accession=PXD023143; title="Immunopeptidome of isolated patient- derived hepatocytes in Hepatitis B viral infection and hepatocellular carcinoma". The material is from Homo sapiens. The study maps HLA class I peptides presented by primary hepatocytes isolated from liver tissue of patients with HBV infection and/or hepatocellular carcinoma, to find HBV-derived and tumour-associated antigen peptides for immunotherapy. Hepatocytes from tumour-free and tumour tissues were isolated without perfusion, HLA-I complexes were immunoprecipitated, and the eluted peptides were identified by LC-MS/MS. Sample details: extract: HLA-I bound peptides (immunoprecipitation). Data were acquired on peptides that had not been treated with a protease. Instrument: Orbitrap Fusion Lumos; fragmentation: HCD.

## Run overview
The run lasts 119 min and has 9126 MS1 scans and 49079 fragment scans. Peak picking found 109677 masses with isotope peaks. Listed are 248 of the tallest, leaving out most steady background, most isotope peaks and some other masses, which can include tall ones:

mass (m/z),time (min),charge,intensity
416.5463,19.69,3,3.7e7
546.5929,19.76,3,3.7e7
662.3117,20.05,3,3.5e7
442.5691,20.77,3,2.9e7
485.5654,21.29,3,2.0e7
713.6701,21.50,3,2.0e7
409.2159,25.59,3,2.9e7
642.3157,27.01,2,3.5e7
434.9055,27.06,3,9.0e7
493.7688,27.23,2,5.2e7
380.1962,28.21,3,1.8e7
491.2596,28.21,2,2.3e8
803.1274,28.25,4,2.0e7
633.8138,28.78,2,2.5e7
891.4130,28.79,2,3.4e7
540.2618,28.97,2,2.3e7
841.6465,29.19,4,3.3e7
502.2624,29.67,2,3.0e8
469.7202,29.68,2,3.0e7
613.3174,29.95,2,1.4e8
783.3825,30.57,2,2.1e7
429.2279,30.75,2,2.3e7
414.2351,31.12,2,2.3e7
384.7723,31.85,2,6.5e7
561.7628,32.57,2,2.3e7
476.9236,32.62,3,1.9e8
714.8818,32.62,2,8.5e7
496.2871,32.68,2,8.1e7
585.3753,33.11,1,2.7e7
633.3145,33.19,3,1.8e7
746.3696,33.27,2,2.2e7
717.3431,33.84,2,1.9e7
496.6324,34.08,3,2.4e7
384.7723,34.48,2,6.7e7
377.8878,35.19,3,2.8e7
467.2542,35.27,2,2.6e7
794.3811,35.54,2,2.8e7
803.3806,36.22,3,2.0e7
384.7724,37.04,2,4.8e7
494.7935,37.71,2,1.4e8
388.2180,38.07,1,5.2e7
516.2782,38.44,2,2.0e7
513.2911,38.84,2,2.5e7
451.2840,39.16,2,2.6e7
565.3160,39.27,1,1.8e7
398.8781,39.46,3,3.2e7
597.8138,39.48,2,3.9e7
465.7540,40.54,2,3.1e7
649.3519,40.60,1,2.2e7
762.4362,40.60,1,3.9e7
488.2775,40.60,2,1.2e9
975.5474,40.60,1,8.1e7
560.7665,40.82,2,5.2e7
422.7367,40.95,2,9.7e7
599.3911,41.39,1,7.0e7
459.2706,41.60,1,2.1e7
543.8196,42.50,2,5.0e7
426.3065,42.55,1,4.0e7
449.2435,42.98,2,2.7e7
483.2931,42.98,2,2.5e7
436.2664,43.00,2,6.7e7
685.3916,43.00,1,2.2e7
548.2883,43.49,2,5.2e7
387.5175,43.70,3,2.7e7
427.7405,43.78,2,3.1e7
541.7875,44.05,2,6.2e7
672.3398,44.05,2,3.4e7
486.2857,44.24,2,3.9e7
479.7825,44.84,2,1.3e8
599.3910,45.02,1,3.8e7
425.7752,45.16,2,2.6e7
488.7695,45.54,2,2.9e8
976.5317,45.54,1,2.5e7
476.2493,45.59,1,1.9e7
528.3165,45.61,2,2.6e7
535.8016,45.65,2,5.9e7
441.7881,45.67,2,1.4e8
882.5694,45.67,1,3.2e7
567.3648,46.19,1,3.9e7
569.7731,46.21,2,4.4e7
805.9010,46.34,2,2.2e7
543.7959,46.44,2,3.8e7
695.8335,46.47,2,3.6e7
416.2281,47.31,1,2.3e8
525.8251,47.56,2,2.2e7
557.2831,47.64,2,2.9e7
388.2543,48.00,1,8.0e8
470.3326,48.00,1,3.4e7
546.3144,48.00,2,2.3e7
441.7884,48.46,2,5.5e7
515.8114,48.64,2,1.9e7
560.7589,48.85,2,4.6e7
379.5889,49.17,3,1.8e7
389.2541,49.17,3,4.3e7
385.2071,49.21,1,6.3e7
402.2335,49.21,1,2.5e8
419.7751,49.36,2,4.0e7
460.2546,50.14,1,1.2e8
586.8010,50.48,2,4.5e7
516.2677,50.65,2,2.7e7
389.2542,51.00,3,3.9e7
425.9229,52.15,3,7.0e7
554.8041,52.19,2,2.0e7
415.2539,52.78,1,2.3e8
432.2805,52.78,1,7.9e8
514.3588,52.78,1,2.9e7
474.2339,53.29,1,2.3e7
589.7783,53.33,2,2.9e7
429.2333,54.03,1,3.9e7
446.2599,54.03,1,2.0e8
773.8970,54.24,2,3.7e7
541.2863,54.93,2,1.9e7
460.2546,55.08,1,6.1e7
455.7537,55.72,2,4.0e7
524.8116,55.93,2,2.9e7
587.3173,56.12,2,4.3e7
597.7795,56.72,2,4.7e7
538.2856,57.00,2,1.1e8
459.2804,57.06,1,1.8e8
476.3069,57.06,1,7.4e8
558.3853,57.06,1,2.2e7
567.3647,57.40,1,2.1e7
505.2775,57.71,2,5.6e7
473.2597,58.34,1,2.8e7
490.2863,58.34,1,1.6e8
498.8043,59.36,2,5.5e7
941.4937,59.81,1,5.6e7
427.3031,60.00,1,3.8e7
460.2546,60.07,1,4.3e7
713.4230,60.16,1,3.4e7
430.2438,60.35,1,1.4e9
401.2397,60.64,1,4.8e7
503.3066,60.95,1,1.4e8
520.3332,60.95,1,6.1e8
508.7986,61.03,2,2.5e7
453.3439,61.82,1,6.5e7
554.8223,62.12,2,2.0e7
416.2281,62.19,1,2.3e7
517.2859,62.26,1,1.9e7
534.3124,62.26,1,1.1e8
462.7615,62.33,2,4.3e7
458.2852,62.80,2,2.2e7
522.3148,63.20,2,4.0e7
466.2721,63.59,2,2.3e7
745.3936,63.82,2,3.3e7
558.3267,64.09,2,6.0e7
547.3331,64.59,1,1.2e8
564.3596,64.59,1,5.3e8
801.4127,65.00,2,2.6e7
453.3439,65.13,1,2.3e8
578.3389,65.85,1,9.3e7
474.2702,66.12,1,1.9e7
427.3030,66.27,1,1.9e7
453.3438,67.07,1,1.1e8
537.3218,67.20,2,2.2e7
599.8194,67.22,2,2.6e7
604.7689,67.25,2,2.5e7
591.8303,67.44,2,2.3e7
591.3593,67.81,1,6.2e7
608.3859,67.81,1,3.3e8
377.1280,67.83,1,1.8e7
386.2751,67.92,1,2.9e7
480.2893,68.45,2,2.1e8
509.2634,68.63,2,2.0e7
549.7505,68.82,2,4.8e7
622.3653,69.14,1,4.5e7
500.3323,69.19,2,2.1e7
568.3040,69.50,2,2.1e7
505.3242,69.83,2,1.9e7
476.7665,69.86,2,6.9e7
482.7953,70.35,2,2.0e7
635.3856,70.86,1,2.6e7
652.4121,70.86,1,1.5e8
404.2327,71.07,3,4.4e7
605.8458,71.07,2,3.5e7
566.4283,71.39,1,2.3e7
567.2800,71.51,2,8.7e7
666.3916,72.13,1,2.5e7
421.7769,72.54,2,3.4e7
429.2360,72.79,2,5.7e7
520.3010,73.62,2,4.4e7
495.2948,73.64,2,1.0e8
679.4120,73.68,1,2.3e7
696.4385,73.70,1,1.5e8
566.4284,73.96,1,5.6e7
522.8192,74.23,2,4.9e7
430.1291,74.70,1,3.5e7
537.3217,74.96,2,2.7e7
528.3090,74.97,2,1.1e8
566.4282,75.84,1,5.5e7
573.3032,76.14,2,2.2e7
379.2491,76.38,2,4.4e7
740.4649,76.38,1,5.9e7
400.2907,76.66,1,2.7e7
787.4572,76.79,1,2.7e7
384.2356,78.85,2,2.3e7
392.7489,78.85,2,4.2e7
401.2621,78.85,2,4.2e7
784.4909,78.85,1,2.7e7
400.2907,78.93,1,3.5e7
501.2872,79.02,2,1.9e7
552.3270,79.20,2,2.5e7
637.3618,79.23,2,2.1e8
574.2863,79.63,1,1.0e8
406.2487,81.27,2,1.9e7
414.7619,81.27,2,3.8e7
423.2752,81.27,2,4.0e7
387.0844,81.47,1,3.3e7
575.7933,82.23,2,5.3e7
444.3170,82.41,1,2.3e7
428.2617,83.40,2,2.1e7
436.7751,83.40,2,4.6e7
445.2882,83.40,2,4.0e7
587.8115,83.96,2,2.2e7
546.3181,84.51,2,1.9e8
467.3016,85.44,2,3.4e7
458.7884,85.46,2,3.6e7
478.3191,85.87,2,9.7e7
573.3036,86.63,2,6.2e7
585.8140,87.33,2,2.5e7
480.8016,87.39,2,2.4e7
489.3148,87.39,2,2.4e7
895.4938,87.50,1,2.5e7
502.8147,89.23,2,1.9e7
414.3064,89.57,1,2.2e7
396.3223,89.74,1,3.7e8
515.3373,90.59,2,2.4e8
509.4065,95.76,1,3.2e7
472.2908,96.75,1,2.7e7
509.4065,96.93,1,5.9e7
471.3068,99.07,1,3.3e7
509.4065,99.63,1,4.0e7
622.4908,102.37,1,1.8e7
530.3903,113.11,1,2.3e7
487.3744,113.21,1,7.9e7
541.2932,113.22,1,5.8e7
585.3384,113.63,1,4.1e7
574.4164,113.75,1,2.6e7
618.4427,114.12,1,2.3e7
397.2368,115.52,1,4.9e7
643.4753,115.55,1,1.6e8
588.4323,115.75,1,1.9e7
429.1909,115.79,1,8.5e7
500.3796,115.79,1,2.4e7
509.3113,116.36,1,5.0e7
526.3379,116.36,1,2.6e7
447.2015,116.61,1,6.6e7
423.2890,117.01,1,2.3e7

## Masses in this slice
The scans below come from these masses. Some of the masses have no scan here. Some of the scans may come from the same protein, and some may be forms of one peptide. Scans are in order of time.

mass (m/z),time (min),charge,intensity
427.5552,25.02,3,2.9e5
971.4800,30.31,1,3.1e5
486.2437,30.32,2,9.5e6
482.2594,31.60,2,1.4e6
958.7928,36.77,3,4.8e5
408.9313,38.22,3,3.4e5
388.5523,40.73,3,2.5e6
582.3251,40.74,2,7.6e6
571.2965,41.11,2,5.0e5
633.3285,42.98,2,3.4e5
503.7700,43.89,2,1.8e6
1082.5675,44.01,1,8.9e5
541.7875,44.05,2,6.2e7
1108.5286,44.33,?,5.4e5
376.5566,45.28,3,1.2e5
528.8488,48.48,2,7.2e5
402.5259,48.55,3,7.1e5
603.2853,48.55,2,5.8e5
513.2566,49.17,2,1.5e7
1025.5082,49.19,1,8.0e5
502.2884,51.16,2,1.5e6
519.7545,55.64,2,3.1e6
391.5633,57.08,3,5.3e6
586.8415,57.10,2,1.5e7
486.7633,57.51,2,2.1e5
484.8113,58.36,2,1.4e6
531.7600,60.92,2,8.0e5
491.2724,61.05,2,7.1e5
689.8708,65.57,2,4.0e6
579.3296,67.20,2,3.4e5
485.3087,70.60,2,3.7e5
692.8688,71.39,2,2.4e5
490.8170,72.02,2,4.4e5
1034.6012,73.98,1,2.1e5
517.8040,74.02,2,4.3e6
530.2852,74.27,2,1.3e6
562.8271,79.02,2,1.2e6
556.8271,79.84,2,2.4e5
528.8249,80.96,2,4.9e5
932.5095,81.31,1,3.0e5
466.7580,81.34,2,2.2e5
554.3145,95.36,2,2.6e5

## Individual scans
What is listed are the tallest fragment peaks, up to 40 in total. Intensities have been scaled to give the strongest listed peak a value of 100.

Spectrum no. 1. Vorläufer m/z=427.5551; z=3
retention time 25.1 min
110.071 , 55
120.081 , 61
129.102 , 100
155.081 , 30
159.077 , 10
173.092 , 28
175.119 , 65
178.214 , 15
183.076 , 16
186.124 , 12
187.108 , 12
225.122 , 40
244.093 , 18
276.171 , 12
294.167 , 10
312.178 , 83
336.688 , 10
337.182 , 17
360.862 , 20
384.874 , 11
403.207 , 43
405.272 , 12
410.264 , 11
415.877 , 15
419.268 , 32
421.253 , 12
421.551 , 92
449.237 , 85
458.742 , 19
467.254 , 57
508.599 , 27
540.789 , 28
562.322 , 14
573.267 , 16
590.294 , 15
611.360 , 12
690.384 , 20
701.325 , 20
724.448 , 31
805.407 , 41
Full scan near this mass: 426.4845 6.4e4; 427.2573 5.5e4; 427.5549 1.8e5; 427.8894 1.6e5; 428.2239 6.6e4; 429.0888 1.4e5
Peaks accounted for:
* 175.119 = y1
* 312.178 = y2
* 449.237 = y3
* 225.122 = y3++
* 562.322 = y4
* 690.384 = y5
* 805.407 = y6
* 403.207 = y6++
* 467.254 = y7++
* 540.789 = y8++
* 360.862 = y8+++
* 294.167 = y2-H2O
* 337.182 = y5-NH3++
* 458.742 = y7-NH3++
* 183.076 = b2-H2O
* 573.267 = b5-H2O
* 701.325 = b6-H2O
* 173.092 = a2
* 421.551 = precursor-H2O+++
* 244.093 = internal-DQ
* 276.171 = internal-FK
* 110.071 = immonium H
* 120.081 = immonium F
Peptide call: EAFKDQIHHR
P(correct): 99%
Alternatives: nothing close

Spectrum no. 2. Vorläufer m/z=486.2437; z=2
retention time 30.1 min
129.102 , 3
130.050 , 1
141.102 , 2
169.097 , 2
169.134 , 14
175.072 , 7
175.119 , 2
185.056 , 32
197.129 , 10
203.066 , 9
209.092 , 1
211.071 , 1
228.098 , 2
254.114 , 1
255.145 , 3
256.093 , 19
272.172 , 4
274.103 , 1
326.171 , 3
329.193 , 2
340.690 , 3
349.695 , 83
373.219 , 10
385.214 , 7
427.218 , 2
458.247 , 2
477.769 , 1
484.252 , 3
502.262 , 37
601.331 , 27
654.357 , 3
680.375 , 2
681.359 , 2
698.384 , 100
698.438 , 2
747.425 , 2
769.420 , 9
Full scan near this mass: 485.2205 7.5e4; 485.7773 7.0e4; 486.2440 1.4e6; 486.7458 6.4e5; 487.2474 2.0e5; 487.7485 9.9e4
Peaks accounted for:
* 175.119 = y1
* 272.172 = y2
* 373.219 = y3
* 502.262 = y4
* 601.331 = y5
* 698.384 = y6
* 349.695 = y6++
* 769.420 = y7
* 385.214 = y7++
* 203.066 = b2
* 274.103 = b3
* 255.145 = y2-NH3
* 484.252 = y4-H2O
* 680.375 = y6-H2O
* 681.359 = y6-NH3
* 340.690 = y6-H2O++
* 185.056 = b2-H2O
* 256.093 = b3-H2O
* 175.072 = a2
* 141.102 = internal-AP-CO
* 169.097 = internal-AP
* 169.134 = internal-PV-CO
* 197.129 = internal-PV
* 326.171 = internal-PVE
* 427.218 = internal-PVET
Peptide call: DSAPVETPR
P(correct): 99%
Alternatives: nothing close

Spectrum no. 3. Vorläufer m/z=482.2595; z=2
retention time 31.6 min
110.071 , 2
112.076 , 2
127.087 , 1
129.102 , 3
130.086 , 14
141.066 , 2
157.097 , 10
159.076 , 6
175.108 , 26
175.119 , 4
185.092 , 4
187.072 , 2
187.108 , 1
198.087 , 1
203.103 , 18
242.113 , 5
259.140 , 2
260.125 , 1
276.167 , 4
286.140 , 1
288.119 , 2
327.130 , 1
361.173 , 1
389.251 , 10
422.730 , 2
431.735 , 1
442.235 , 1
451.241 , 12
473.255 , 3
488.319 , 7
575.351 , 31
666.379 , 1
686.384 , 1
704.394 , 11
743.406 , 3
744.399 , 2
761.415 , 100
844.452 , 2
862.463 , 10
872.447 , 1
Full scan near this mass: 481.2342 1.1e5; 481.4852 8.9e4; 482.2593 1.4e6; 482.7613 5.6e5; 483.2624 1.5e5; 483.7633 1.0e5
Peaks accounted for:
* 175.119 = y1
* 276.167 = y2
* 389.251 = y3
* 488.319 = y4
* 575.351 = y5
* 704.394 = y6
* 761.415 = y7
* 862.463 = y8
* 431.735 = y8++
* 203.103 = b2
* 260.125 = b3
* 259.140 = y2-NH3
* 686.384 = y6-H2O
* 743.406 = y7-H2O
* 844.452 = y8-H2O
* 422.730 = y8-H2O++
* 185.092 = b2-H2O
* 242.113 = b3-H2O
* 175.108 = a2
* 473.255 = precursor-H2O++
* 141.066 = internal-TG-H2O
* 159.076 = internal-TG
* 187.072 = internal-GE
* 187.108 = internal-SV
* 288.119 = internal-TGE
Peptide call: TTGESVITR
P(correct): 99%
Alternatives: nothing close

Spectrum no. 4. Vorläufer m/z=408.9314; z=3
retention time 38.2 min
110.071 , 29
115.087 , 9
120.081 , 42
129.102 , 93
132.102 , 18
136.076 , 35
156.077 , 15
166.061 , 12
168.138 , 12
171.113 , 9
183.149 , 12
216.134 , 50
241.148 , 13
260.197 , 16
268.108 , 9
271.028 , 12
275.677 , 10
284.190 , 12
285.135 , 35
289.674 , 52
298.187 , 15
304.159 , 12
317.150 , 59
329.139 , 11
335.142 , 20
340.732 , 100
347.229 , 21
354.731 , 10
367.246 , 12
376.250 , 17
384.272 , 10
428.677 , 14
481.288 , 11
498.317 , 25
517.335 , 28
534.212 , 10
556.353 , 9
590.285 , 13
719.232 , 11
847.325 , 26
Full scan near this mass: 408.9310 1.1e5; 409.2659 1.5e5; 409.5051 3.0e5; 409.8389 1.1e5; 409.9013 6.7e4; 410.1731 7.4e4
Peaks accounted for:
* 132.102 = y1
* 260.197 = y2
* 347.229 = y3
* 517.335 = y5
* 384.272 = b3
* 498.317 = b4
* 298.187 = b5++
* 354.731 = b6++
* 120.081 = b2-NH3++
* 367.246 = b3-NH3
* 481.288 = b4-NH3
* 241.148 = b4-NH3++
* 289.674 = b5-NH3++
Peptide call: VRKNPLAVSKI
P(correct): 99%
Alternatives: nothing close

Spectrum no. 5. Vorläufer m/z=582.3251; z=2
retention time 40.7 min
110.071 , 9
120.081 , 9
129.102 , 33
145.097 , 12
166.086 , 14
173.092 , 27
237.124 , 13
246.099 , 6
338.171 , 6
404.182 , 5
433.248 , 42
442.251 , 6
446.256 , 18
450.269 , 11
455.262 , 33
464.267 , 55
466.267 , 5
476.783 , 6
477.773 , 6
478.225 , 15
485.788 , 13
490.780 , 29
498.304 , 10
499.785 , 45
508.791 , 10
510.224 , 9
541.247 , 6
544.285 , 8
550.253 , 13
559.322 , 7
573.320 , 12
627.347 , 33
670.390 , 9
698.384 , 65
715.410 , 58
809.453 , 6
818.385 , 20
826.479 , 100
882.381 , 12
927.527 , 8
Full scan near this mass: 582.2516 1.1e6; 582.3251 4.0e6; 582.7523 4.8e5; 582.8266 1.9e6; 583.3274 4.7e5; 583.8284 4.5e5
Peaks accounted for:
* 166.086 = y1
* 237.124 = y2
* 338.171 = y3
* 466.267 = y4
* 498.304 = b4
* 627.347 = b5
* 698.384 = b6
* 826.479 = b7
* 927.527 = b8
* 464.267 = b8++
* 499.785 = b9++
* 809.453 = b7-NH3
* 455.262 = b8-H2O++
* 490.780 = b9-H2O++
* 670.390 = a6
* 573.320 = precursor-H2O++
* 145.097 = internal-TA-CO
* 173.092 = internal-TA
* 120.081 = immonium F
Peptide call: RVIEEAKTAF
P(correct): 99%
Alternatives: nothing close

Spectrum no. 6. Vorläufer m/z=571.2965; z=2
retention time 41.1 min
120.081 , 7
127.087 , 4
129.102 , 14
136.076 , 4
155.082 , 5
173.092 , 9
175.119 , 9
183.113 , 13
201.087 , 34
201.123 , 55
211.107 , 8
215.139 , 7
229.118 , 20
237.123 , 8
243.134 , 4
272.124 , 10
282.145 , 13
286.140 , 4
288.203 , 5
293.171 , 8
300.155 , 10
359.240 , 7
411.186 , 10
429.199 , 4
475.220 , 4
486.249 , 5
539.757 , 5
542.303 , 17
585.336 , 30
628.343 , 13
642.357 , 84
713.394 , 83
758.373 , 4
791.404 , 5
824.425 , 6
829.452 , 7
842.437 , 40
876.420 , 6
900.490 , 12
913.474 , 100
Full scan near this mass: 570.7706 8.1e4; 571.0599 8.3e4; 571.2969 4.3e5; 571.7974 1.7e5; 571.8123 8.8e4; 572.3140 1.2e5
Peaks accounted for:
* 175.119 = y1
* 288.203 = y2
* 359.240 = y3
* 585.336 = y5
* 293.171 = y5++
* 642.357 = y6
* 713.394 = y7
* 842.437 = y8
* 913.474 = y9
* 229.118 = b2
* 300.155 = b3
* 429.199 = b4
* 824.425 = y8-H2O
* 211.107 = b2-H2O
* 282.145 = b3-H2O
* 411.186 = b4-H2O
* 201.123 = a2
* 127.087 = internal-GP-CO
* 155.082 = internal-GP
* 173.092 = internal-AE-CO
* 201.087 = internal-AE
* 272.124 = internal-AEA
Peptide call: EVAEAGPEALR
P(correct): 99%
Alternatives: nothing close

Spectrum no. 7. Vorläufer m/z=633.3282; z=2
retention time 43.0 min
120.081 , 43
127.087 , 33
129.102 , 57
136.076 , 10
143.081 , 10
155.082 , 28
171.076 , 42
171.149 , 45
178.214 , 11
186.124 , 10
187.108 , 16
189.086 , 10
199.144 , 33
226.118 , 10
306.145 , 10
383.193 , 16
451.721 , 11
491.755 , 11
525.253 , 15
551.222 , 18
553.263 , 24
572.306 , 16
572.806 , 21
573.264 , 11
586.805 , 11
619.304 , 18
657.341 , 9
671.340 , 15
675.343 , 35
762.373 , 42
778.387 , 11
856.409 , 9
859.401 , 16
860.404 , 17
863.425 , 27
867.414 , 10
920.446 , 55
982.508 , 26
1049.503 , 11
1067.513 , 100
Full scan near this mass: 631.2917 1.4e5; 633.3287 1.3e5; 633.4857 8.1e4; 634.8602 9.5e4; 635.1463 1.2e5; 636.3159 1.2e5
Peaks accounted for:
* 675.343 = y6
* 762.373 = y7
* 863.425 = y8
* 920.446 = y9
* 1067.513 = y10
* 199.144 = b2
* 451.721 = y9-H2O++
* 1049.503 = y10-H2O
* 525.253 = y10-H2O++
* 171.149 = a2
* 171.076 = internal-TS-H2O
* 189.086 = internal-TS
* 306.145 = internal-FGT
* 120.081 = immonium F
Peptide call: VVFGTSGSEVQR
P(correct): 90%
Alternatives: nothing close

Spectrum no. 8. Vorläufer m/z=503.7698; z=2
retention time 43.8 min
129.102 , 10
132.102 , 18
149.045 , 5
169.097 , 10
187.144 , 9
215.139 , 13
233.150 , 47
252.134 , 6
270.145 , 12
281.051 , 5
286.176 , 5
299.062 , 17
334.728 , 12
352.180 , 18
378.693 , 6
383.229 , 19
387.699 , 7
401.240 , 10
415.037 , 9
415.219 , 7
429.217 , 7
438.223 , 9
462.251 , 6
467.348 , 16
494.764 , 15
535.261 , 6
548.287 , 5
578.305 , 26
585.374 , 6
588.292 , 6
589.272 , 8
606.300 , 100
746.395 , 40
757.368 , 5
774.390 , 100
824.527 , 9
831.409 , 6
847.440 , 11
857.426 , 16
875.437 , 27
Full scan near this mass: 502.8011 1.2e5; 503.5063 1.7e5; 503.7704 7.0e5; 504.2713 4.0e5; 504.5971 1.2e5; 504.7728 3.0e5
Peaks accounted for:
* 132.102 = y1
* 233.150 = y2
* 401.240 = y4
* 535.261 = b4
* 606.300 = b5
* 352.180 = b6++
* 774.390 = b7
* 387.699 = b7++
* 875.437 = b8
* 438.223 = b8++
* 215.139 = y2-H2O
* 286.176 = y3-H2O
* 383.229 = y4-H2O
* 588.292 = b5-H2O
* 589.272 = b5-NH3
* 757.368 = b7-NH3
* 378.693 = b7-H2O++
* 857.426 = b8-H2O
* 429.217 = b8-H2O++
* 578.305 = a5
* 746.395 = a7
* 847.440 = a8
* 494.764 = precursor-H2O++
* 169.097 = internal-AP
* 252.134 = internal-PAT-H2O
* 270.145 = internal-PAT
Peptide call: QRYSAPATL
P(correct): 99%
Alternatives: nothing close

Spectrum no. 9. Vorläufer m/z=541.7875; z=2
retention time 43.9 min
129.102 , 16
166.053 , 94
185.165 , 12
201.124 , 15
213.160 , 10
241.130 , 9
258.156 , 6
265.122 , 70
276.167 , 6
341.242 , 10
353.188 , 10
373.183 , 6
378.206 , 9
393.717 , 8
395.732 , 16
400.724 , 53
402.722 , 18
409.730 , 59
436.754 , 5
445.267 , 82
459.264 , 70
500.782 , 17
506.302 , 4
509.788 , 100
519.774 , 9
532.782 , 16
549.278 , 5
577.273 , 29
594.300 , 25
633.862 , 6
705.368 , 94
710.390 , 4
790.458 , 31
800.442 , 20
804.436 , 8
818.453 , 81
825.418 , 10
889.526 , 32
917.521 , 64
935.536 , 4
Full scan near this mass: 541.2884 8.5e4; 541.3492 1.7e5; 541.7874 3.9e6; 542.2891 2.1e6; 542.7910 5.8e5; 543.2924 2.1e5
Peaks accounted for:
* 166.053 = y1
* 265.122 = y2
* 378.206 = y3
* 506.302 = y4
* 710.390 = y6
* 825.418 = y7
* 258.156 = b2
* 373.183 = b3
* 577.273 = b5
* 705.368 = b6
* 353.188 = b6++
* 818.453 = b7
* 409.730 = b7++
* 917.521 = b8
* 459.264 = b8++
* 201.124 = y2-CH4SO
* 241.130 = b2-NH3
* 800.442 = b7-H2O
* 400.724 = b7-H2O++
* 549.278 = a5
* 790.458 = a7
* 889.526 = a8
* 509.788 = precursor-CH4SO++
* 532.782 = precursor-H2O++
* 185.165 = internal-LV-CO
* 213.160 = internal-LV
Peptide call: TRDGFKLVM[Oxidation]
P(correct): 99%
Alternatives: nothing close

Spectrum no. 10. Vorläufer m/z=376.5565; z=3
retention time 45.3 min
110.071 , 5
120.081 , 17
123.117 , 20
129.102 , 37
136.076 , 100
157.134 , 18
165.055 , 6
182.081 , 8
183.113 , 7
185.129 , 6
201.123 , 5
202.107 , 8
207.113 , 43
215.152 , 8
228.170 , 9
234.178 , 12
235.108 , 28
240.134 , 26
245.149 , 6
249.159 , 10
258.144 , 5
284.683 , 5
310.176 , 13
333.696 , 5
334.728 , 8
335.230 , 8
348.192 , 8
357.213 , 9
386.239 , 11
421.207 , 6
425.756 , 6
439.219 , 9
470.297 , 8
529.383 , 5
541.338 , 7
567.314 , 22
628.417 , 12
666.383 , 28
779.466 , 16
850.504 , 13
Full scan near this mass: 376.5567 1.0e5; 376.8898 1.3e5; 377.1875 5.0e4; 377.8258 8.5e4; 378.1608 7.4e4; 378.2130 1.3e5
Peaks accounted for: -
Peptide call: unidentified

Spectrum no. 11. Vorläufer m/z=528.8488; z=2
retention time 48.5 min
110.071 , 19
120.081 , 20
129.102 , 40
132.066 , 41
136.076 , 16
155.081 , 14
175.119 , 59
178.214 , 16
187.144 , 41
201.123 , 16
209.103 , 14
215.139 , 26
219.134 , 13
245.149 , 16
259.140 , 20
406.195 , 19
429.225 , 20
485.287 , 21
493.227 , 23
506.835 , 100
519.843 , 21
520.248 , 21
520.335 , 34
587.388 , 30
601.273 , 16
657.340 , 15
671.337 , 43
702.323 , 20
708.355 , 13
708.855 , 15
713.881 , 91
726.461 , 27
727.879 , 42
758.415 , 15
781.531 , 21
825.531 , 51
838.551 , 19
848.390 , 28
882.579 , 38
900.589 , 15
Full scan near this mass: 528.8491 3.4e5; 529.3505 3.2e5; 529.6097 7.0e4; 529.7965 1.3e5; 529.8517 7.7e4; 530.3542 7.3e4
Peaks accounted for:
* 175.119 = y1
* 587.388 = y5
* 215.139 = b2
* 781.531 = b7
* 882.579 = b8
* 259.140 = y2-NH3
* 726.461 = y6-NH3
* 825.531 = y7-NH3
* 187.144 = a2
* 519.843 = precursor-H2O++
* 520.335 = precursor-NH3++
Peptide call: TLVRIVVTR
P(correct): 85%
Alternatives: nothing close

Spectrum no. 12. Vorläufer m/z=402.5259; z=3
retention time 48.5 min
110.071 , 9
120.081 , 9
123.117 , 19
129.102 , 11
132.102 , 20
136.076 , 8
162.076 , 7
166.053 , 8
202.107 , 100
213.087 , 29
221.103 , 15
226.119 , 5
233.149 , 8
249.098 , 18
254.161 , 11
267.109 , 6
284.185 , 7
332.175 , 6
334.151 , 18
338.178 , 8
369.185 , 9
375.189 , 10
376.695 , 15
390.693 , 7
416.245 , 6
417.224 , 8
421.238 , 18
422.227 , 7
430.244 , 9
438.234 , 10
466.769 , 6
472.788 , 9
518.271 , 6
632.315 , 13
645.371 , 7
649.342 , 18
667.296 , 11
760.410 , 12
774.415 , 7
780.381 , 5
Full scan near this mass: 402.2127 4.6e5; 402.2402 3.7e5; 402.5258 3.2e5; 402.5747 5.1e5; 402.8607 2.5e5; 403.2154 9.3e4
Peaks accounted for:
* 166.053 = y1
* 267.109 = b2
* 249.098 = b2-H2O
* 667.296 = b5-H2O
* 334.151 = b5-H2O++
* 780.381 = b6-H2O
* 390.693 = b6-H2O++
* 110.071 = immonium H
* 120.081 = immonium F
Peptide call: EHFDRILEM[Oxidation]
P(correct): 90%
Alternatives: nothing close

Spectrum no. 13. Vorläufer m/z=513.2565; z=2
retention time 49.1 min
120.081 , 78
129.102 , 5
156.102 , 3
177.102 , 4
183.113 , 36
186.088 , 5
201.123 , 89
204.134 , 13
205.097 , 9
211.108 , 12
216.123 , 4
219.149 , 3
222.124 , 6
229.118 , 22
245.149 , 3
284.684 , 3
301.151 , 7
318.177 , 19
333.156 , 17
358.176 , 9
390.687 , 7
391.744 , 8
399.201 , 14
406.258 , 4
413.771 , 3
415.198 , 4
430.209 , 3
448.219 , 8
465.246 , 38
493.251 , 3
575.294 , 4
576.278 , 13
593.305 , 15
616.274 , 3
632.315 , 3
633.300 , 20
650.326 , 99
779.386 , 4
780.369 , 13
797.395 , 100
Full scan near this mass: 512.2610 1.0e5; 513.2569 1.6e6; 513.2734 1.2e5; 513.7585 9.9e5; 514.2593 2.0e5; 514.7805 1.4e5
Peaks accounted for:
* 204.134 = y2
* 318.177 = y3
* 465.246 = y4
* 593.305 = y5
* 650.326 = y6
* 797.395 = y7
* 399.201 = y7++
* 229.118 = b2
* 129.102 = y1-H2O
* 301.151 = y3-NH3
* 448.219 = y4-NH3
* 576.278 = y5-NH3
* 633.300 = y6-NH3
* 780.369 = y7-NH3
* 390.687 = y7-NH3++
* 211.108 = b2-H2O
* 358.176 = b3-H2O
* 415.198 = b4-H2O
* 201.123 = a2
* 177.102 = internal-FG-CO
* 186.088 = internal-GQ
* 205.097 = internal-FG
* 333.156 = internal-FGQ
* 120.081 = immonium F
Peptide call: EVFGQFNGK
P(correct): 99%
Alternatives: nothing close

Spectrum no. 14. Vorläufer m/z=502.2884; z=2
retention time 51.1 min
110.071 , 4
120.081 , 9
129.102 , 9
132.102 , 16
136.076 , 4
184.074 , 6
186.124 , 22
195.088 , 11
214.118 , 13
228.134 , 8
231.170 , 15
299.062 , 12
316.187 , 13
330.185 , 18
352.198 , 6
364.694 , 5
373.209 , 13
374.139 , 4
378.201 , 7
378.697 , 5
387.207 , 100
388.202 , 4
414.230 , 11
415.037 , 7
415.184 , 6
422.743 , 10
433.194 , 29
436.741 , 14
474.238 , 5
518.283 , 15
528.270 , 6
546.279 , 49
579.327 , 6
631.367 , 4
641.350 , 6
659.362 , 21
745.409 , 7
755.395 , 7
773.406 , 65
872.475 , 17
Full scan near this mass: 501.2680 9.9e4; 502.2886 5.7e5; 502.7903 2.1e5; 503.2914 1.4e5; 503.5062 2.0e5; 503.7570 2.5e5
Peaks accounted for:
* 132.102 = y1
* 231.170 = y2
* 195.088 = b2
* 433.194 = b4
* 546.279 = b5
* 659.362 = b6
* 330.185 = b6++
* 773.406 = b7
* 387.207 = b7++
* 872.475 = b8
* 436.741 = b8++
* 415.184 = b4-H2O
* 528.270 = b5-H2O
* 641.350 = b6-H2O
* 755.395 = b7-H2O
* 378.201 = b7-H2O++
* 378.697 = b7-NH3++
* 518.283 = a5
* 631.367 = a6
* 745.409 = a7
* 186.124 = internal-NV-CO
* 214.118 = internal-NV
* 228.134 = internal-IN
* 352.198 = internal-THI
* 110.071 = immonium H
Peptide call: GHTHIINVL
P(correct): 99%
Alternatives: nothing close

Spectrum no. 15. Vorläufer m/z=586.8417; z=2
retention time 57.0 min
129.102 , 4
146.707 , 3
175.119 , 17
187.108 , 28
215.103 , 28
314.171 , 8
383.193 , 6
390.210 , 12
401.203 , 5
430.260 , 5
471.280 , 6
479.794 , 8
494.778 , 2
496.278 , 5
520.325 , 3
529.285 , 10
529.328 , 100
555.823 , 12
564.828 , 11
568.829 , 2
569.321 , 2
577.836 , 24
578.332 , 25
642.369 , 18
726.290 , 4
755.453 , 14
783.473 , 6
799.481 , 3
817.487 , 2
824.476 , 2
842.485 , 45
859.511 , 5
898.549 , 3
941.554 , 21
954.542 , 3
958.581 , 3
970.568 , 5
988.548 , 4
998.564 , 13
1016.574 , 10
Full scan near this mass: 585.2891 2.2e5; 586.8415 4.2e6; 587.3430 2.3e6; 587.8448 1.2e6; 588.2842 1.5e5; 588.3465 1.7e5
Peaks accounted for:
* 175.119 = y1
* 390.210 = y4
* 859.511 = y8
* 430.260 = y8++
* 958.581 = y9
* 479.794 = y9++
* 529.328 = y10++
* 215.103 = b2
* 314.171 = b3
* 401.203 = b4
* 783.473 = b7
* 998.564 = b10
* 529.285 = y5-NH3
* 642.369 = y6-NH3
* 755.453 = y7-NH3
* 842.485 = y8-NH3
* 941.554 = y9-NH3
* 471.280 = y9-NH3++
* 520.325 = y10-H2O++
* 383.193 = b4-H2O
* 496.278 = b5-H2O
* 187.108 = a2
* 970.568 = a10
* 577.836 = precursor-H2O++
* 578.332 = precursor-NH3++
Peptide call: DVVSLIRGGTR
P(correct): 99%
Alternatives: nothing close

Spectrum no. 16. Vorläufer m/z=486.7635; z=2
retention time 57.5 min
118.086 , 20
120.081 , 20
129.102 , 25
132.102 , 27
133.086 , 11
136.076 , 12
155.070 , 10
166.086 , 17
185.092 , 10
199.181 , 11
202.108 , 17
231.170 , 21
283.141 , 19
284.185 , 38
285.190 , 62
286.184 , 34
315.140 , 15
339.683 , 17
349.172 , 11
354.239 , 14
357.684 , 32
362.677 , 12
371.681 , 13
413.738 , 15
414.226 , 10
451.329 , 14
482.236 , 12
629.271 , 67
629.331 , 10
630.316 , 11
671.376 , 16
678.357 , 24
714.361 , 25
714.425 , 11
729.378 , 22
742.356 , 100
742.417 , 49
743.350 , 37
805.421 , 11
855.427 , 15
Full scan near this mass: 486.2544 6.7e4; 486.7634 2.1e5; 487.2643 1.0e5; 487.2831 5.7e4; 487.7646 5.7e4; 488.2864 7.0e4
Peaks accounted for:
* 118.086 = y1
* 231.170 = y2
* 482.236 = b5
* 629.271 = b6
* 315.140 = b6++
* 742.356 = b7
* 371.681 = b7++
* 678.357 = b7-CH4SO
* 362.677 = b7-H2O++
* 714.361 = a7
Peptide call: GTSHVM[Oxidation]LIV
P(correct): 99%
Alternatives: nothing close

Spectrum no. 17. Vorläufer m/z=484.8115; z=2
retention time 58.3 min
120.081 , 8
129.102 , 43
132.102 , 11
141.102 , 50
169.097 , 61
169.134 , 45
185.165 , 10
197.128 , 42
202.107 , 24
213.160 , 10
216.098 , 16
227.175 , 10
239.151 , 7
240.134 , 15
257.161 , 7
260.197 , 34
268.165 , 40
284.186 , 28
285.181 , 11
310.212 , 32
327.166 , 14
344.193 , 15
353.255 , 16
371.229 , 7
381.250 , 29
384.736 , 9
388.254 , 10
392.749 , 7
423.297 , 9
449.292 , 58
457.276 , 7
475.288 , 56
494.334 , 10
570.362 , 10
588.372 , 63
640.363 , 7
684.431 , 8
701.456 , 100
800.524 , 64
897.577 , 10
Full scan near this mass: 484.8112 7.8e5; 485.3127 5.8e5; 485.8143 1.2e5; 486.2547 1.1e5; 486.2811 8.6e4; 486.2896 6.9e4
Peaks accounted for:
* 132.102 = y1
* 260.197 = y2
* 388.254 = y3
* 475.288 = y4
* 588.372 = y5
* 701.456 = y6
* 800.524 = y7
* 897.577 = y8
* 449.292 = y8++
* 169.097 = b2
* 268.165 = b3
* 381.250 = b4
* 494.334 = b5
* 371.229 = y3-NH3
* 457.276 = y4-H2O
* 570.362 = y5-H2O
* 684.431 = y6-NH3
* 141.102 = a2
* 353.255 = a4
* 169.134 = internal-PV-CO
* 185.165 = internal-VL-CO
* 197.128 = internal-PV
* 213.160 = internal-VL
* 216.098 = internal-SQ
* 227.175 = internal-LI
* 257.161 = internal-QK
* 310.212 = internal-PVL
* 344.193 = internal-SQK
* 423.297 = internal-PVLI
Peptide call: APVLISQKL
P(correct): 99%
Alternatives: nothing close

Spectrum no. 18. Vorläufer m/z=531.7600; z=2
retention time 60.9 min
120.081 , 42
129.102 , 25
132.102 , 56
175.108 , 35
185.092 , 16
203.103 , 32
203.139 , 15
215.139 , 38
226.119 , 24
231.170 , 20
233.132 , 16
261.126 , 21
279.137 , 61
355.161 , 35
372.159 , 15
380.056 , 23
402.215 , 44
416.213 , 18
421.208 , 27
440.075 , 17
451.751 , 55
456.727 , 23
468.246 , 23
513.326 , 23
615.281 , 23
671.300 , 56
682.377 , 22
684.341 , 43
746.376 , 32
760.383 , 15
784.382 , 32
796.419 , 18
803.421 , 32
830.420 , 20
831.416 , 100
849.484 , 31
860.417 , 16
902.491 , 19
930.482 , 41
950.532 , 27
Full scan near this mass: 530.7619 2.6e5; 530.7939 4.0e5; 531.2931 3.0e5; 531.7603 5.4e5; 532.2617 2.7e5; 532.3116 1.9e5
Peaks accounted for:
* 132.102 = y1
* 279.137 = y2
* 746.376 = y6
* 860.417 = y7
* 203.103 = b2
* 671.300 = b6
* 784.382 = b7
* 215.139 = y2-CH4SO
* 261.126 = y2-H2O
* 682.377 = y6-CH4SO
* 796.419 = y7-CH4SO
* 185.092 = b2-H2O
* 175.108 = a2
* 355.161 = internal-PQE
* 468.246 = internal-PQEL
* 615.281 = internal-PQELM[Oxidation]
Peptide call: TTNPQELM[Oxidation]L
P(correct): 99%
Alternatives: nothing close

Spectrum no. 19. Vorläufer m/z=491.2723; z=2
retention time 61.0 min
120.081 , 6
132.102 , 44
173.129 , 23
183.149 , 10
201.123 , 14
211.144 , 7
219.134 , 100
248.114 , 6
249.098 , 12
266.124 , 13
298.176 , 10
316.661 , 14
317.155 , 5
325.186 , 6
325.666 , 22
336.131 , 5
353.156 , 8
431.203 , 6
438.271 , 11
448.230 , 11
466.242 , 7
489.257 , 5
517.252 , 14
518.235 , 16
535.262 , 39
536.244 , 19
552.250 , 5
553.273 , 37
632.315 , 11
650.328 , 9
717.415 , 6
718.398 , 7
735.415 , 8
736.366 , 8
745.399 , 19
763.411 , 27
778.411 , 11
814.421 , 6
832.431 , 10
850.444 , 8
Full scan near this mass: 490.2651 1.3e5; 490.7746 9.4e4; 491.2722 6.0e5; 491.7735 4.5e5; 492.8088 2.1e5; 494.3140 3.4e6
Peaks accounted for:
* 132.102 = y1
* 219.134 = y2
* 266.124 = b2
* 353.156 = b3
* 466.242 = b4
* 553.273 = b5
* 650.328 = b6
* 325.666 = b6++
* 763.411 = b7
* 850.444 = b8
* 201.123 = y2-H2O
* 248.114 = b2-H2O
* 249.098 = b2-NH3
* 336.131 = b3-NH3
* 448.230 = b4-H2O
* 535.262 = b5-H2O
* 536.244 = b5-NH3
* 632.315 = b6-H2O
* 316.661 = b6-H2O++
* 317.155 = b6-NH3++
* 745.399 = b7-H2O
* 832.431 = b8-H2O
* 735.415 = a7
* 183.149 = internal-PI-CO
* 211.144 = internal-PI
* 298.176 = internal-ISP
Peptide call: QHSISPISL
P(correct): 99%
Alternatives: nothing close

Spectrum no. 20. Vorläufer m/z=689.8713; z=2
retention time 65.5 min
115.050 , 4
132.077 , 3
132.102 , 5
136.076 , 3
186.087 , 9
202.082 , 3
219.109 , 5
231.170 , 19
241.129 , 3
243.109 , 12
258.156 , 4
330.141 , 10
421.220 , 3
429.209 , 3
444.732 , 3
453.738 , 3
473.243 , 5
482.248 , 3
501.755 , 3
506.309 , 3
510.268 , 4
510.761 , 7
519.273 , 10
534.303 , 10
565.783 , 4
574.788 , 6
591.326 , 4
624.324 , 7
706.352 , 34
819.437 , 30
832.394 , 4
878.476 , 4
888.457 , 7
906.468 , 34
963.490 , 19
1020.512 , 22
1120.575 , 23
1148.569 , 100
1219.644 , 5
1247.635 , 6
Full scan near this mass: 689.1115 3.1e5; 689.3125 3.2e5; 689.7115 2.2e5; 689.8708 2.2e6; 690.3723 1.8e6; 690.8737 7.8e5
Peaks accounted for:
* 132.102 = y1
* 231.170 = y2
* 258.156 = b2
* 421.220 = b3
* 534.303 = b4
* 591.326 = b5
* 706.352 = b6
* 819.437 = b7
* 906.468 = b8
* 453.738 = b8++
* 963.490 = b9
* 482.248 = b9++
* 1020.512 = b10
* 510.761 = b10++
* 1148.569 = b11
* 574.788 = b11++
* 1247.635 = b12
* 624.324 = b12++
* 241.129 = b2-NH3
* 888.457 = b8-H2O
* 444.732 = b8-H2O++
* 473.243 = b9-H2O++
* 501.755 = b10-H2O++
* 565.783 = b11-H2O++
* 506.309 = a4
* 878.476 = a8
* 1120.575 = a11
* 1219.644 = a12
* 115.050 = internal-GG
* 186.087 = internal-GQ
* 202.082 = internal-SGG
* 243.109 = internal-GGQ
* 330.141 = internal-SGGQ
* 136.076 = immonium Y
Peptide call: TRYLGDLSGGQVL
P(correct): 99%
Alternatives: nothing close

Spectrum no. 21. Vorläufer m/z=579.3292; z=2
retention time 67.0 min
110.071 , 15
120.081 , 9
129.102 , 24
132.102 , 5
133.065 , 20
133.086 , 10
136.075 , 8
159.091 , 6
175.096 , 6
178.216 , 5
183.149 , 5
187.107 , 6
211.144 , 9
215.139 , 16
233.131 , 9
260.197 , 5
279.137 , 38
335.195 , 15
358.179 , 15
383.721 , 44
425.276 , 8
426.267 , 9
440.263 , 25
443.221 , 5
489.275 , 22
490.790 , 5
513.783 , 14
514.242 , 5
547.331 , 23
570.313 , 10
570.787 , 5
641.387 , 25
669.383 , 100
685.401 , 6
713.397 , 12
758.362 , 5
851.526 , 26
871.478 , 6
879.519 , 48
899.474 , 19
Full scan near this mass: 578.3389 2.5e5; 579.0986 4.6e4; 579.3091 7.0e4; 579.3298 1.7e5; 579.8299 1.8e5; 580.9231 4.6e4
Peaks accounted for:
* 132.102 = y1
* 279.137 = y2
* 489.275 = y4
* 570.313 = b4
* 669.383 = b5
* 335.195 = b5++
* 383.721 = b6++
* 879.519 = b7
* 440.263 = b7++
* 513.783 = b8++
* 215.139 = y2-CH4SO
* 425.276 = y4-CH4SO
* 641.387 = a5
* 851.526 = a7
* 547.331 = precursor-CH4SO++
* 183.149 = internal-PL-CO
* 211.144 = internal-PL
* 358.179 = internal-PLM[Oxidation]
* 110.071 = immonium H
* 136.075 = immonium Y
Peptide call: HRIYVPLM[Oxidation]L
P(correct): 99%
Alternatives: nothing close

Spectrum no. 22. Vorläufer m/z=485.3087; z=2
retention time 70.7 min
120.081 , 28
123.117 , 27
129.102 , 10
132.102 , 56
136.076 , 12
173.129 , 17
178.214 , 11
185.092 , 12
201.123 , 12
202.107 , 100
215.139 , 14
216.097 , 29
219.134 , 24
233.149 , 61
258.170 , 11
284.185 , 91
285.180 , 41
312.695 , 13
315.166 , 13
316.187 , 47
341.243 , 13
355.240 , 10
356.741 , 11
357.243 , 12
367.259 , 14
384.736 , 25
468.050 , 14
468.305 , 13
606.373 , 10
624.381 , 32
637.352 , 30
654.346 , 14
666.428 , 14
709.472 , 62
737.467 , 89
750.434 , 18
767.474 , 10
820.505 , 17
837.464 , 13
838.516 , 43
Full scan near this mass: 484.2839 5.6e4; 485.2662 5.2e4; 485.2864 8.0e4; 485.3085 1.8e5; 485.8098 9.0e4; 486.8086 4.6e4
Peaks accounted for:
* 132.102 = y1
* 233.149 = y2
* 624.381 = b6
* 312.695 = b6++
* 737.467 = b7
* 838.516 = b8
* 215.139 = y2-H2O
* 606.373 = b6-H2O
* 820.505 = b8-H2O
* 709.472 = a7
* 666.428 = internal-PVRISI
Peptide call: APVRISITL
P(correct): 70%
Alternatives: nothing close

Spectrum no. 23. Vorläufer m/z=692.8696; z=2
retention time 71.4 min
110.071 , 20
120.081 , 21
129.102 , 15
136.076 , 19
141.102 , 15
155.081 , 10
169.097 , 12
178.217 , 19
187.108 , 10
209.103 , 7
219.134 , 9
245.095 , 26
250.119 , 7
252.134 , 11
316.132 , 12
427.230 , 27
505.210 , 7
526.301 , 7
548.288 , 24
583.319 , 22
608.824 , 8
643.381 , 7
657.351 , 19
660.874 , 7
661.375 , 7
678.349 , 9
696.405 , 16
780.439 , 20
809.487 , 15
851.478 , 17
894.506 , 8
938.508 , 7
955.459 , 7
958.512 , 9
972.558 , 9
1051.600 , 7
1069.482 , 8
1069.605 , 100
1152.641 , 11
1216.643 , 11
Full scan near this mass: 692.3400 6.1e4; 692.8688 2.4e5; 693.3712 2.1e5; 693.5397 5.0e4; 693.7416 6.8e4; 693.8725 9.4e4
Peaks accounted for:
* 219.134 = y2
* 427.230 = y4
* 526.301 = y5
* 583.319 = y6
* 696.405 = y7
* 809.487 = y8
* 972.558 = y9
* 1069.605 = y10
* 1216.643 = y11
* 608.824 = y11++
* 657.351 = y12++
* 169.097 = b2
* 316.132 = b3
* 958.512 = b9
* 548.288 = b10++
* 1051.600 = y10-H2O
* 1152.641 = y11-CH4SO
* 252.134 = b3-CH4SO
* 894.506 = b9-CH4SO
* 141.102 = a2
* 660.874 = precursor-CH4SO++
* 209.103 = internal-HA
* 245.095 = internal-PM[Oxidation]
* 505.210 = internal-PM[Oxidation]PY
* 643.381 = internal-PYLIGV
* 110.071 = immonium H
* 136.076 = immonium Y
* 661.375 = precursor-CH4SO++ M+1
Peptide call: APM[Oxidation]PYLIGVHASL
P(correct): 99%
Alternatives: nothing close

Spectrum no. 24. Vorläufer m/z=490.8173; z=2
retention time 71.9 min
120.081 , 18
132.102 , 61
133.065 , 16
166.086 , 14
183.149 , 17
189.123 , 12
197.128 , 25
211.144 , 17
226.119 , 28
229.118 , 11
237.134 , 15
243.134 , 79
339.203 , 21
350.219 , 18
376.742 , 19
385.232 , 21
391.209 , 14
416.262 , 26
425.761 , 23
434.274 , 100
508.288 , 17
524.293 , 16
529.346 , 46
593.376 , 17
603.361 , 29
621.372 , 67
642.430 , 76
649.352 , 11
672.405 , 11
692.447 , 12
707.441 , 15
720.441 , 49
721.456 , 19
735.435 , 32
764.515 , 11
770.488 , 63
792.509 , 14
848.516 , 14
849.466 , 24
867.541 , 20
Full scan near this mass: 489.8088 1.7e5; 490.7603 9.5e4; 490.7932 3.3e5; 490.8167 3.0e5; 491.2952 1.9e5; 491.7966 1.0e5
Peaks accounted for:
* 132.102 = y1
* 416.262 = y4
* 529.346 = y5
* 642.430 = y6
* 770.488 = y7
* 867.541 = y8
* 434.274 = y8++
* 211.144 = b2
* 339.203 = b3
* 425.761 = y8-NH3++
* 183.149 = a2
* 226.119 = internal-PQ
Peptide call: LPQLLGRAL
P(correct): 95%
Alternatives: nothing close

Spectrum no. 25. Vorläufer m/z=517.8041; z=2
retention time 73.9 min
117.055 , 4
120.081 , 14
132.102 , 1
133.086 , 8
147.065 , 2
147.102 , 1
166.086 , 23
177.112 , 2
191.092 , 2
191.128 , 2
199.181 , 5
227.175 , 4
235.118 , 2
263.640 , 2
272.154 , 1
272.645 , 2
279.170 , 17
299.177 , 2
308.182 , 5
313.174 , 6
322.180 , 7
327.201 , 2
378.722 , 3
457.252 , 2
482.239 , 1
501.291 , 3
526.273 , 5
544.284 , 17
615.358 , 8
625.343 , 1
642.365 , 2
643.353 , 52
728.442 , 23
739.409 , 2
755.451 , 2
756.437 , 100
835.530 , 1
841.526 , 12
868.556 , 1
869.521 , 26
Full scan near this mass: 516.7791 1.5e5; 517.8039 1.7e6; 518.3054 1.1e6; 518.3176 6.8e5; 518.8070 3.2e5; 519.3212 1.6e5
Peaks accounted for:
* 166.086 = y1
* 279.170 = y2
* 457.252 = b4
* 544.284 = b5
* 272.645 = b5++
* 643.353 = b6
* 322.180 = b6++
* 756.437 = b7
* 378.722 = b7++
* 869.521 = b8
* 526.273 = b5-H2O
* 263.640 = b5-H2O++
* 625.343 = b6-H2O
* 313.174 = b6-H2O++
* 739.409 = b7-NH3
* 615.358 = a6
* 728.442 = a7
* 841.526 = a8
* 199.181 = internal-LL-CO
* 227.175 = internal-LL
* 120.081 = immonium F
Peptide call: RSVNSVLLF
P(correct): 99%
Alternatives: nothing close

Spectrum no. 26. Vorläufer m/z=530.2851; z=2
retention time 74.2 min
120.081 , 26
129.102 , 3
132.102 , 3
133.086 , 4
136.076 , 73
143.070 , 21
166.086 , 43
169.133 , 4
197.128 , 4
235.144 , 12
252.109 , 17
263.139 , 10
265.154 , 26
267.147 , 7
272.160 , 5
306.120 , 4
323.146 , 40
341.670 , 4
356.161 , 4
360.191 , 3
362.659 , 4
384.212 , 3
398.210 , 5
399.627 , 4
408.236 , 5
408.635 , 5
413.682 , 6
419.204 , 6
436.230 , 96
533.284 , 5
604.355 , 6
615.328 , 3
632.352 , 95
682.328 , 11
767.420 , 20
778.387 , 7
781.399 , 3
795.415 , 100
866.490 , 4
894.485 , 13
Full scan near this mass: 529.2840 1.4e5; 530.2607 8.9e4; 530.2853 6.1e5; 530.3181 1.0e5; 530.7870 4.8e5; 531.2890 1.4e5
Peaks accounted for:
* 166.086 = y1
* 265.154 = y2
* 252.109 = b2
* 323.146 = b3
* 436.230 = b4
* 533.284 = b5
* 267.147 = b5++
* 632.352 = b6
* 795.415 = b7
* 398.210 = b7++
* 894.485 = b8
* 306.120 = b3-NH3
* 419.204 = b4-NH3
* 615.328 = b6-NH3
* 778.387 = b7-NH3
* 408.236 = a4
* 604.355 = a6
* 767.420 = a7
* 866.490 = a8
* 169.133 = internal-PV-CO
* 197.128 = internal-PV
* 235.144 = internal-VY-CO
* 263.139 = internal-VY
* 360.191 = internal-PVY
* 120.081 = immonium F
* 136.076 = immonium Y
Peptide call: NHALPVYVF
P(correct): 99%
Alternatives: nothing close

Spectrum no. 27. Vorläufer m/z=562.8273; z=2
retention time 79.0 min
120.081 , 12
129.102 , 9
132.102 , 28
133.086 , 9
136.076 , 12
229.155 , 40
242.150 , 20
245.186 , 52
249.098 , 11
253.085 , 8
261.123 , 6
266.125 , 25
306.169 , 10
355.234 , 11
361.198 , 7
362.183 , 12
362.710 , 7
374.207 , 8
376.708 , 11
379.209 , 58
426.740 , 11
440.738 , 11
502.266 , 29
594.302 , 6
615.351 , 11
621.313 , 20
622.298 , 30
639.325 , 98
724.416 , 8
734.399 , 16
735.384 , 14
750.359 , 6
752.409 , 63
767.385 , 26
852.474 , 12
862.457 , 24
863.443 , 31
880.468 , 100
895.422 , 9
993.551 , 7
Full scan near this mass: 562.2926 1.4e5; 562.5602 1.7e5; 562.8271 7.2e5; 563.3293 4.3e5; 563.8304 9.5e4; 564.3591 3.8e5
Peaks accounted for:
* 132.102 = y1
* 245.186 = y2
* 266.125 = b2
* 379.209 = b3
* 639.325 = b5
* 752.409 = b6
* 376.708 = b6++
* 880.468 = b7
* 440.738 = b7++
* 993.551 = b8
* 355.234 = y3-H2O
* 249.098 = b2-NH3
* 361.198 = b3-H2O
* 362.183 = b3-NH3
* 621.313 = b5-H2O
* 622.298 = b5-NH3
* 734.399 = b6-H2O
* 735.384 = b6-NH3
* 862.457 = b7-H2O
* 863.443 = b7-NH3
* 724.416 = a6
* 852.474 = a7
* 242.150 = internal-IQ
* 261.123 = internal-PY
* 374.207 = internal-LPY
* 502.266 = internal-PYIQ
* 615.351 = internal-PYIQI
* 136.076 = immonium Y
Peptide call: QHLPYIQIL
P(correct): 99%
Alternatives: nothing close

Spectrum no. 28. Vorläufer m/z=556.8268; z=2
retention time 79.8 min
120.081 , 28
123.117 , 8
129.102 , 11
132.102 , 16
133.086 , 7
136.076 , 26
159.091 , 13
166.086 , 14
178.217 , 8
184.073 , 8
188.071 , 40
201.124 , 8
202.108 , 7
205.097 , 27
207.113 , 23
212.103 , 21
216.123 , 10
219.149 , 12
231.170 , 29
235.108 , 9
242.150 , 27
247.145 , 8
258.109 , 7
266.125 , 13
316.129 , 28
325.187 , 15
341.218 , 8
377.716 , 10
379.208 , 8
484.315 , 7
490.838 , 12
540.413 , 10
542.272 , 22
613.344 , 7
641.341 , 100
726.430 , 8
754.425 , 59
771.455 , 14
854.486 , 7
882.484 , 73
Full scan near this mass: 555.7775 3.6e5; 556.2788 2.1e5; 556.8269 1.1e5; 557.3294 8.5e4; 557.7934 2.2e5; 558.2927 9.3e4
Peaks accounted for:
* 132.102 = y1
* 231.170 = y2
* 266.125 = b2
* 379.208 = b3
* 542.272 = b4
* 641.341 = b5
* 754.425 = b6
* 377.716 = b6++
* 882.484 = b7
* 341.218 = y3-H2O
* 613.344 = a5
* 726.430 = a6
* 854.486 = a7
* 242.150 = internal-QL
* 136.076 = immonium Y
Peptide call: HQLYVLQVL
P(correct): 98%
Alternatives: nothing close

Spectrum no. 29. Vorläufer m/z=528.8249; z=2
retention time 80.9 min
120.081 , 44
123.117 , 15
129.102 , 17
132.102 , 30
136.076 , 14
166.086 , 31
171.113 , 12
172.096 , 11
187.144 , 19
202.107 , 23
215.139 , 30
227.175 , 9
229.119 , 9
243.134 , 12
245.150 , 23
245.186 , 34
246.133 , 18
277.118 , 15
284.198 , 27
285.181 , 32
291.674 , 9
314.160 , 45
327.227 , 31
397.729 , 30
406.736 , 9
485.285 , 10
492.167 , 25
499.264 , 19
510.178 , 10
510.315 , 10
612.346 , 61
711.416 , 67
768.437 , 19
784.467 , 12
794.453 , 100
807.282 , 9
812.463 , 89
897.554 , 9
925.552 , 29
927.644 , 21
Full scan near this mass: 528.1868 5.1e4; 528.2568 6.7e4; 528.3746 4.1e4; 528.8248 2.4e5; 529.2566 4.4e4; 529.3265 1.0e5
Peaks accounted for:
* 132.102 = y1
* 245.186 = y2
* 499.264 = b4
* 612.346 = b5
* 711.416 = b6
* 812.463 = b7
* 406.736 = b7++
* 925.552 = b8
* 227.175 = y2-H2O
* 794.453 = b7-H2O
* 397.729 = b7-H2O++
* 784.467 = a7
* 897.554 = a8
* 187.144 = internal-TL-CO
* 215.139 = internal-TL
* 229.119 = internal-ID
Peptide call: NRIDIVTLL
P(correct): 99%
Alternatives: nothing close

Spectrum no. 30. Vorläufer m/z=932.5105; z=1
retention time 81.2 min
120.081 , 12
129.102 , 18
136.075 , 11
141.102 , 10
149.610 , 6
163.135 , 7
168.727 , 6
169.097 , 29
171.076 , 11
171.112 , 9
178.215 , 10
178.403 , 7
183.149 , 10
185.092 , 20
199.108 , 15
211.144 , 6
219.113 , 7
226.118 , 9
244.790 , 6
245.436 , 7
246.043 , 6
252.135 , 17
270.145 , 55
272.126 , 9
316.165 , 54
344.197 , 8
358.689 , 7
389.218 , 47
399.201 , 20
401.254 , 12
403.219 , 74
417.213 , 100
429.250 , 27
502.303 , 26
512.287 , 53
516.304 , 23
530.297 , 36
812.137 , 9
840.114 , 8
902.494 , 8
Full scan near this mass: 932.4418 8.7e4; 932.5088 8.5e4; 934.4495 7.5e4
Peaks accounted for:
* 403.219 = y4
* 516.304 = y5
* 199.108 = b2
* 270.145 = b3
* 417.213 = b4
* 530.297 = b5
* 399.201 = b4-H2O
* 512.287 = b5-H2O
* 171.112 = a2
* 389.218 = a4
* 502.303 = a5
* 141.102 = internal-PA-CO
* 169.097 = internal-PA
* 183.149 = internal-LP-CO
* 185.092 = internal-PS
* 211.144 = internal-LP
* 219.113 = internal-AF
* 272.126 = internal-PSS
* 316.165 = internal-PAF
* 429.250 = internal-PAFL
* 120.081 = immonium F
Peptide call: TPAFLPSSL
P(correct): 90%
Alternatives: nothing close

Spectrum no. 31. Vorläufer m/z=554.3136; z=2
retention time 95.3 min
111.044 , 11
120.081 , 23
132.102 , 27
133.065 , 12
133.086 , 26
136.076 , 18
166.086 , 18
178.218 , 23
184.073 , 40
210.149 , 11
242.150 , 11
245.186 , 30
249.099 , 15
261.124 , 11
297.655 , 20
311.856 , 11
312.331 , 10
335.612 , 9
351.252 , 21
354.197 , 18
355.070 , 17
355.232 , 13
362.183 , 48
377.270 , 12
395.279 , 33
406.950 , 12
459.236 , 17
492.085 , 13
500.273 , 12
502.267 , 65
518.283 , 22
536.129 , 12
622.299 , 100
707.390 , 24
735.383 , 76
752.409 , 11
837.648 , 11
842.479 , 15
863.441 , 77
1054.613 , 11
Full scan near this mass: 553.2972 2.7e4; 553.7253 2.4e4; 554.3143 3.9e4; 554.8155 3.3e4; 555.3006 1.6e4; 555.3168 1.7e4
Compared with scan 27, the neutral mass is about 17.03 Da lighter. Recurring here: that scan's y1 and y2. Moved by the same mass: scan 27's b2 to 249.099, b3 to 362.183, b5 to 622.299, b6 to 735.383, b7 to 863.441.
Peaks accounted for:
* 132.102 = y1
* 245.186 = y2
* 249.099 = b2
* 362.183 = b3
* 459.236 = b4
* 622.299 = b5
* 735.383 = b6
* 863.441 = b7
* 355.232 = y3-H2O
* 707.390 = a6
* 242.150 = internal-IQ
* 261.124 = internal-PY
* 502.267 = internal-PYIQ
* 136.076 = immonium Y
Peptide call: [Gln->pyro-Glu]-QHLPYIQIL
P(correct): 99%
Alternatives: nothing close

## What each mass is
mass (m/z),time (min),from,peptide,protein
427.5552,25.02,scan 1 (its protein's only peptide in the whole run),EAFKDQIHHR,FTCD (rests on one peptide)
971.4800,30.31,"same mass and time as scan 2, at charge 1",DSAPVETPR,HMOX1
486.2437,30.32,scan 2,DSAPVETPR,HMOX1
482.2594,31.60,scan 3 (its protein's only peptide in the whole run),TTGESVITR,KPNA6 (rests on one peptide)
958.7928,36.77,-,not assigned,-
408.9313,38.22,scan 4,VRKNPLAVSKI,HAO1
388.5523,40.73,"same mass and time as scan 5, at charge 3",RVIEEAKTAF,HMOX1
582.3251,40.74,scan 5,RVIEEAKTAF,HMOX1
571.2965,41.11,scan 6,EVAEAGPEALR,HAO1
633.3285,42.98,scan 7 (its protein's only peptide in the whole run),VVFGTSGSEVQR,NHLRC2 (rests on one peptide)
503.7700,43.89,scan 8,QRYSAPATL,PDLIM2
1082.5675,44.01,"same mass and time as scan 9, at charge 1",TRDGFKLVM[Oxidation],HMOX1
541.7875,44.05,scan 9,TRDGFKLVM[Oxidation],HMOX1
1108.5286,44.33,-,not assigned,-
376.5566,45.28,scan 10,not assigned,-
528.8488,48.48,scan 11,TLVRIVVTR,ANXA7
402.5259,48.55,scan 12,EHFDRILEM[Oxidation],INPP5K
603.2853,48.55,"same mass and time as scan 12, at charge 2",EHFDRILEM[Oxidation],INPP5K
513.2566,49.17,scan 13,EVFGQFNGK,C9
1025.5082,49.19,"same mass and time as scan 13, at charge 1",EVFGQFNGK,C9
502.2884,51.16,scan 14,GHTHIINVL,ANK3 (or a close relative)
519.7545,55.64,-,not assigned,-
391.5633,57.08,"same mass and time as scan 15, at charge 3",DVVSLIRGGTR,C9
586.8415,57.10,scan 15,DVVSLIRGGTR,C9
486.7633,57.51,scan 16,GTSHVM[Oxidation]LIV,SLCO1B1
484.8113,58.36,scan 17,APVLISQKL,C9
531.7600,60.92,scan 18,TTNPQELM[Oxidation]L,DGCR6 (or a close relative)
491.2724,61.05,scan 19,QHSISPISL,TNS2
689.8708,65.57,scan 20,TRYLGDLSGGQVL,HMOX1
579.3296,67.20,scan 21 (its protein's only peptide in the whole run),HRIYVPLM[Oxidation]L,ABHD2 (rests on one peptide)
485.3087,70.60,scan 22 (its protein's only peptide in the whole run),APVRISITL (uncertain),"FAM210B, if the peptide is right (rests on one peptide)"
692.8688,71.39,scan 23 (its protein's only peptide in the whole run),APM[Oxidation]PYLIGVHASL,DENND1C (rests on one peptide)
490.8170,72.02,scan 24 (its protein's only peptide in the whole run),LPQLLGRAL,TMEM82 (rests on one peptide)
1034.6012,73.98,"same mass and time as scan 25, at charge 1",RSVNSVLLF,HNRNPL
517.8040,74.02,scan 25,RSVNSVLLF,HNRNPL
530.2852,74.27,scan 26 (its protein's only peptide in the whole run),NHALPVYVF,HYAL2 (rests on one peptide)
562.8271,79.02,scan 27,QHLPYIQIL,INPP5K
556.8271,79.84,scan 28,HQLYVLQVL,ELMO1 (or a close relative)
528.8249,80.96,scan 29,NRIDIVTLL,ANK3
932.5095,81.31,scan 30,TPAFLPSSL,PDLIM2
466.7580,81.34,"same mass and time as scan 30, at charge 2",TPAFLPSSL,PDLIM2
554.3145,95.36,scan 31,[Gln->pyro-Glu]-QHLPYIQIL,INPP5K

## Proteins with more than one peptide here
- Scans 2, 5, 9 and 20: 4 peptides of Heme oxygenase 1 (HMOX1, P09601). These scans cover residues 43-51, 135-147, 198-207 and 246-254 of its 288 residues.
- Scans 4 and 6: 2 peptides of 2-Hydroxyacid oxidase 1 (HAO1, Q9UJM8). These scans cover residues 117-127 and 360-370 of its 370 residues.
- Scans 8 and 30: 2 peptides of PDZ and LIM domain protein 2 (PDLIM2, Q96JY6). These scans cover residues 257-265 and 340-348 of its 352 residues.
- Scans 12, 27 and 31: 2 peptides of Inositol polyphosphate 5-phosphatase K (INPP5K, Q9BT40). These scans cover residues 105-113 and 162-170 of its 448 residues.
- Scans 13, 15 and 17: 3 peptides of Complement component C9 (C9, P02748). These scans cover residues 68-76, 424-434 and 465-473 of its 559 residues.
- Scans 14 and 29: 2 peptides of Ankyrin-3 (ANK3, Q12955). These scans cover residues 774-782 and 4162-4170 of its 4377 residues. 1 of the peptides could also come from a close relative.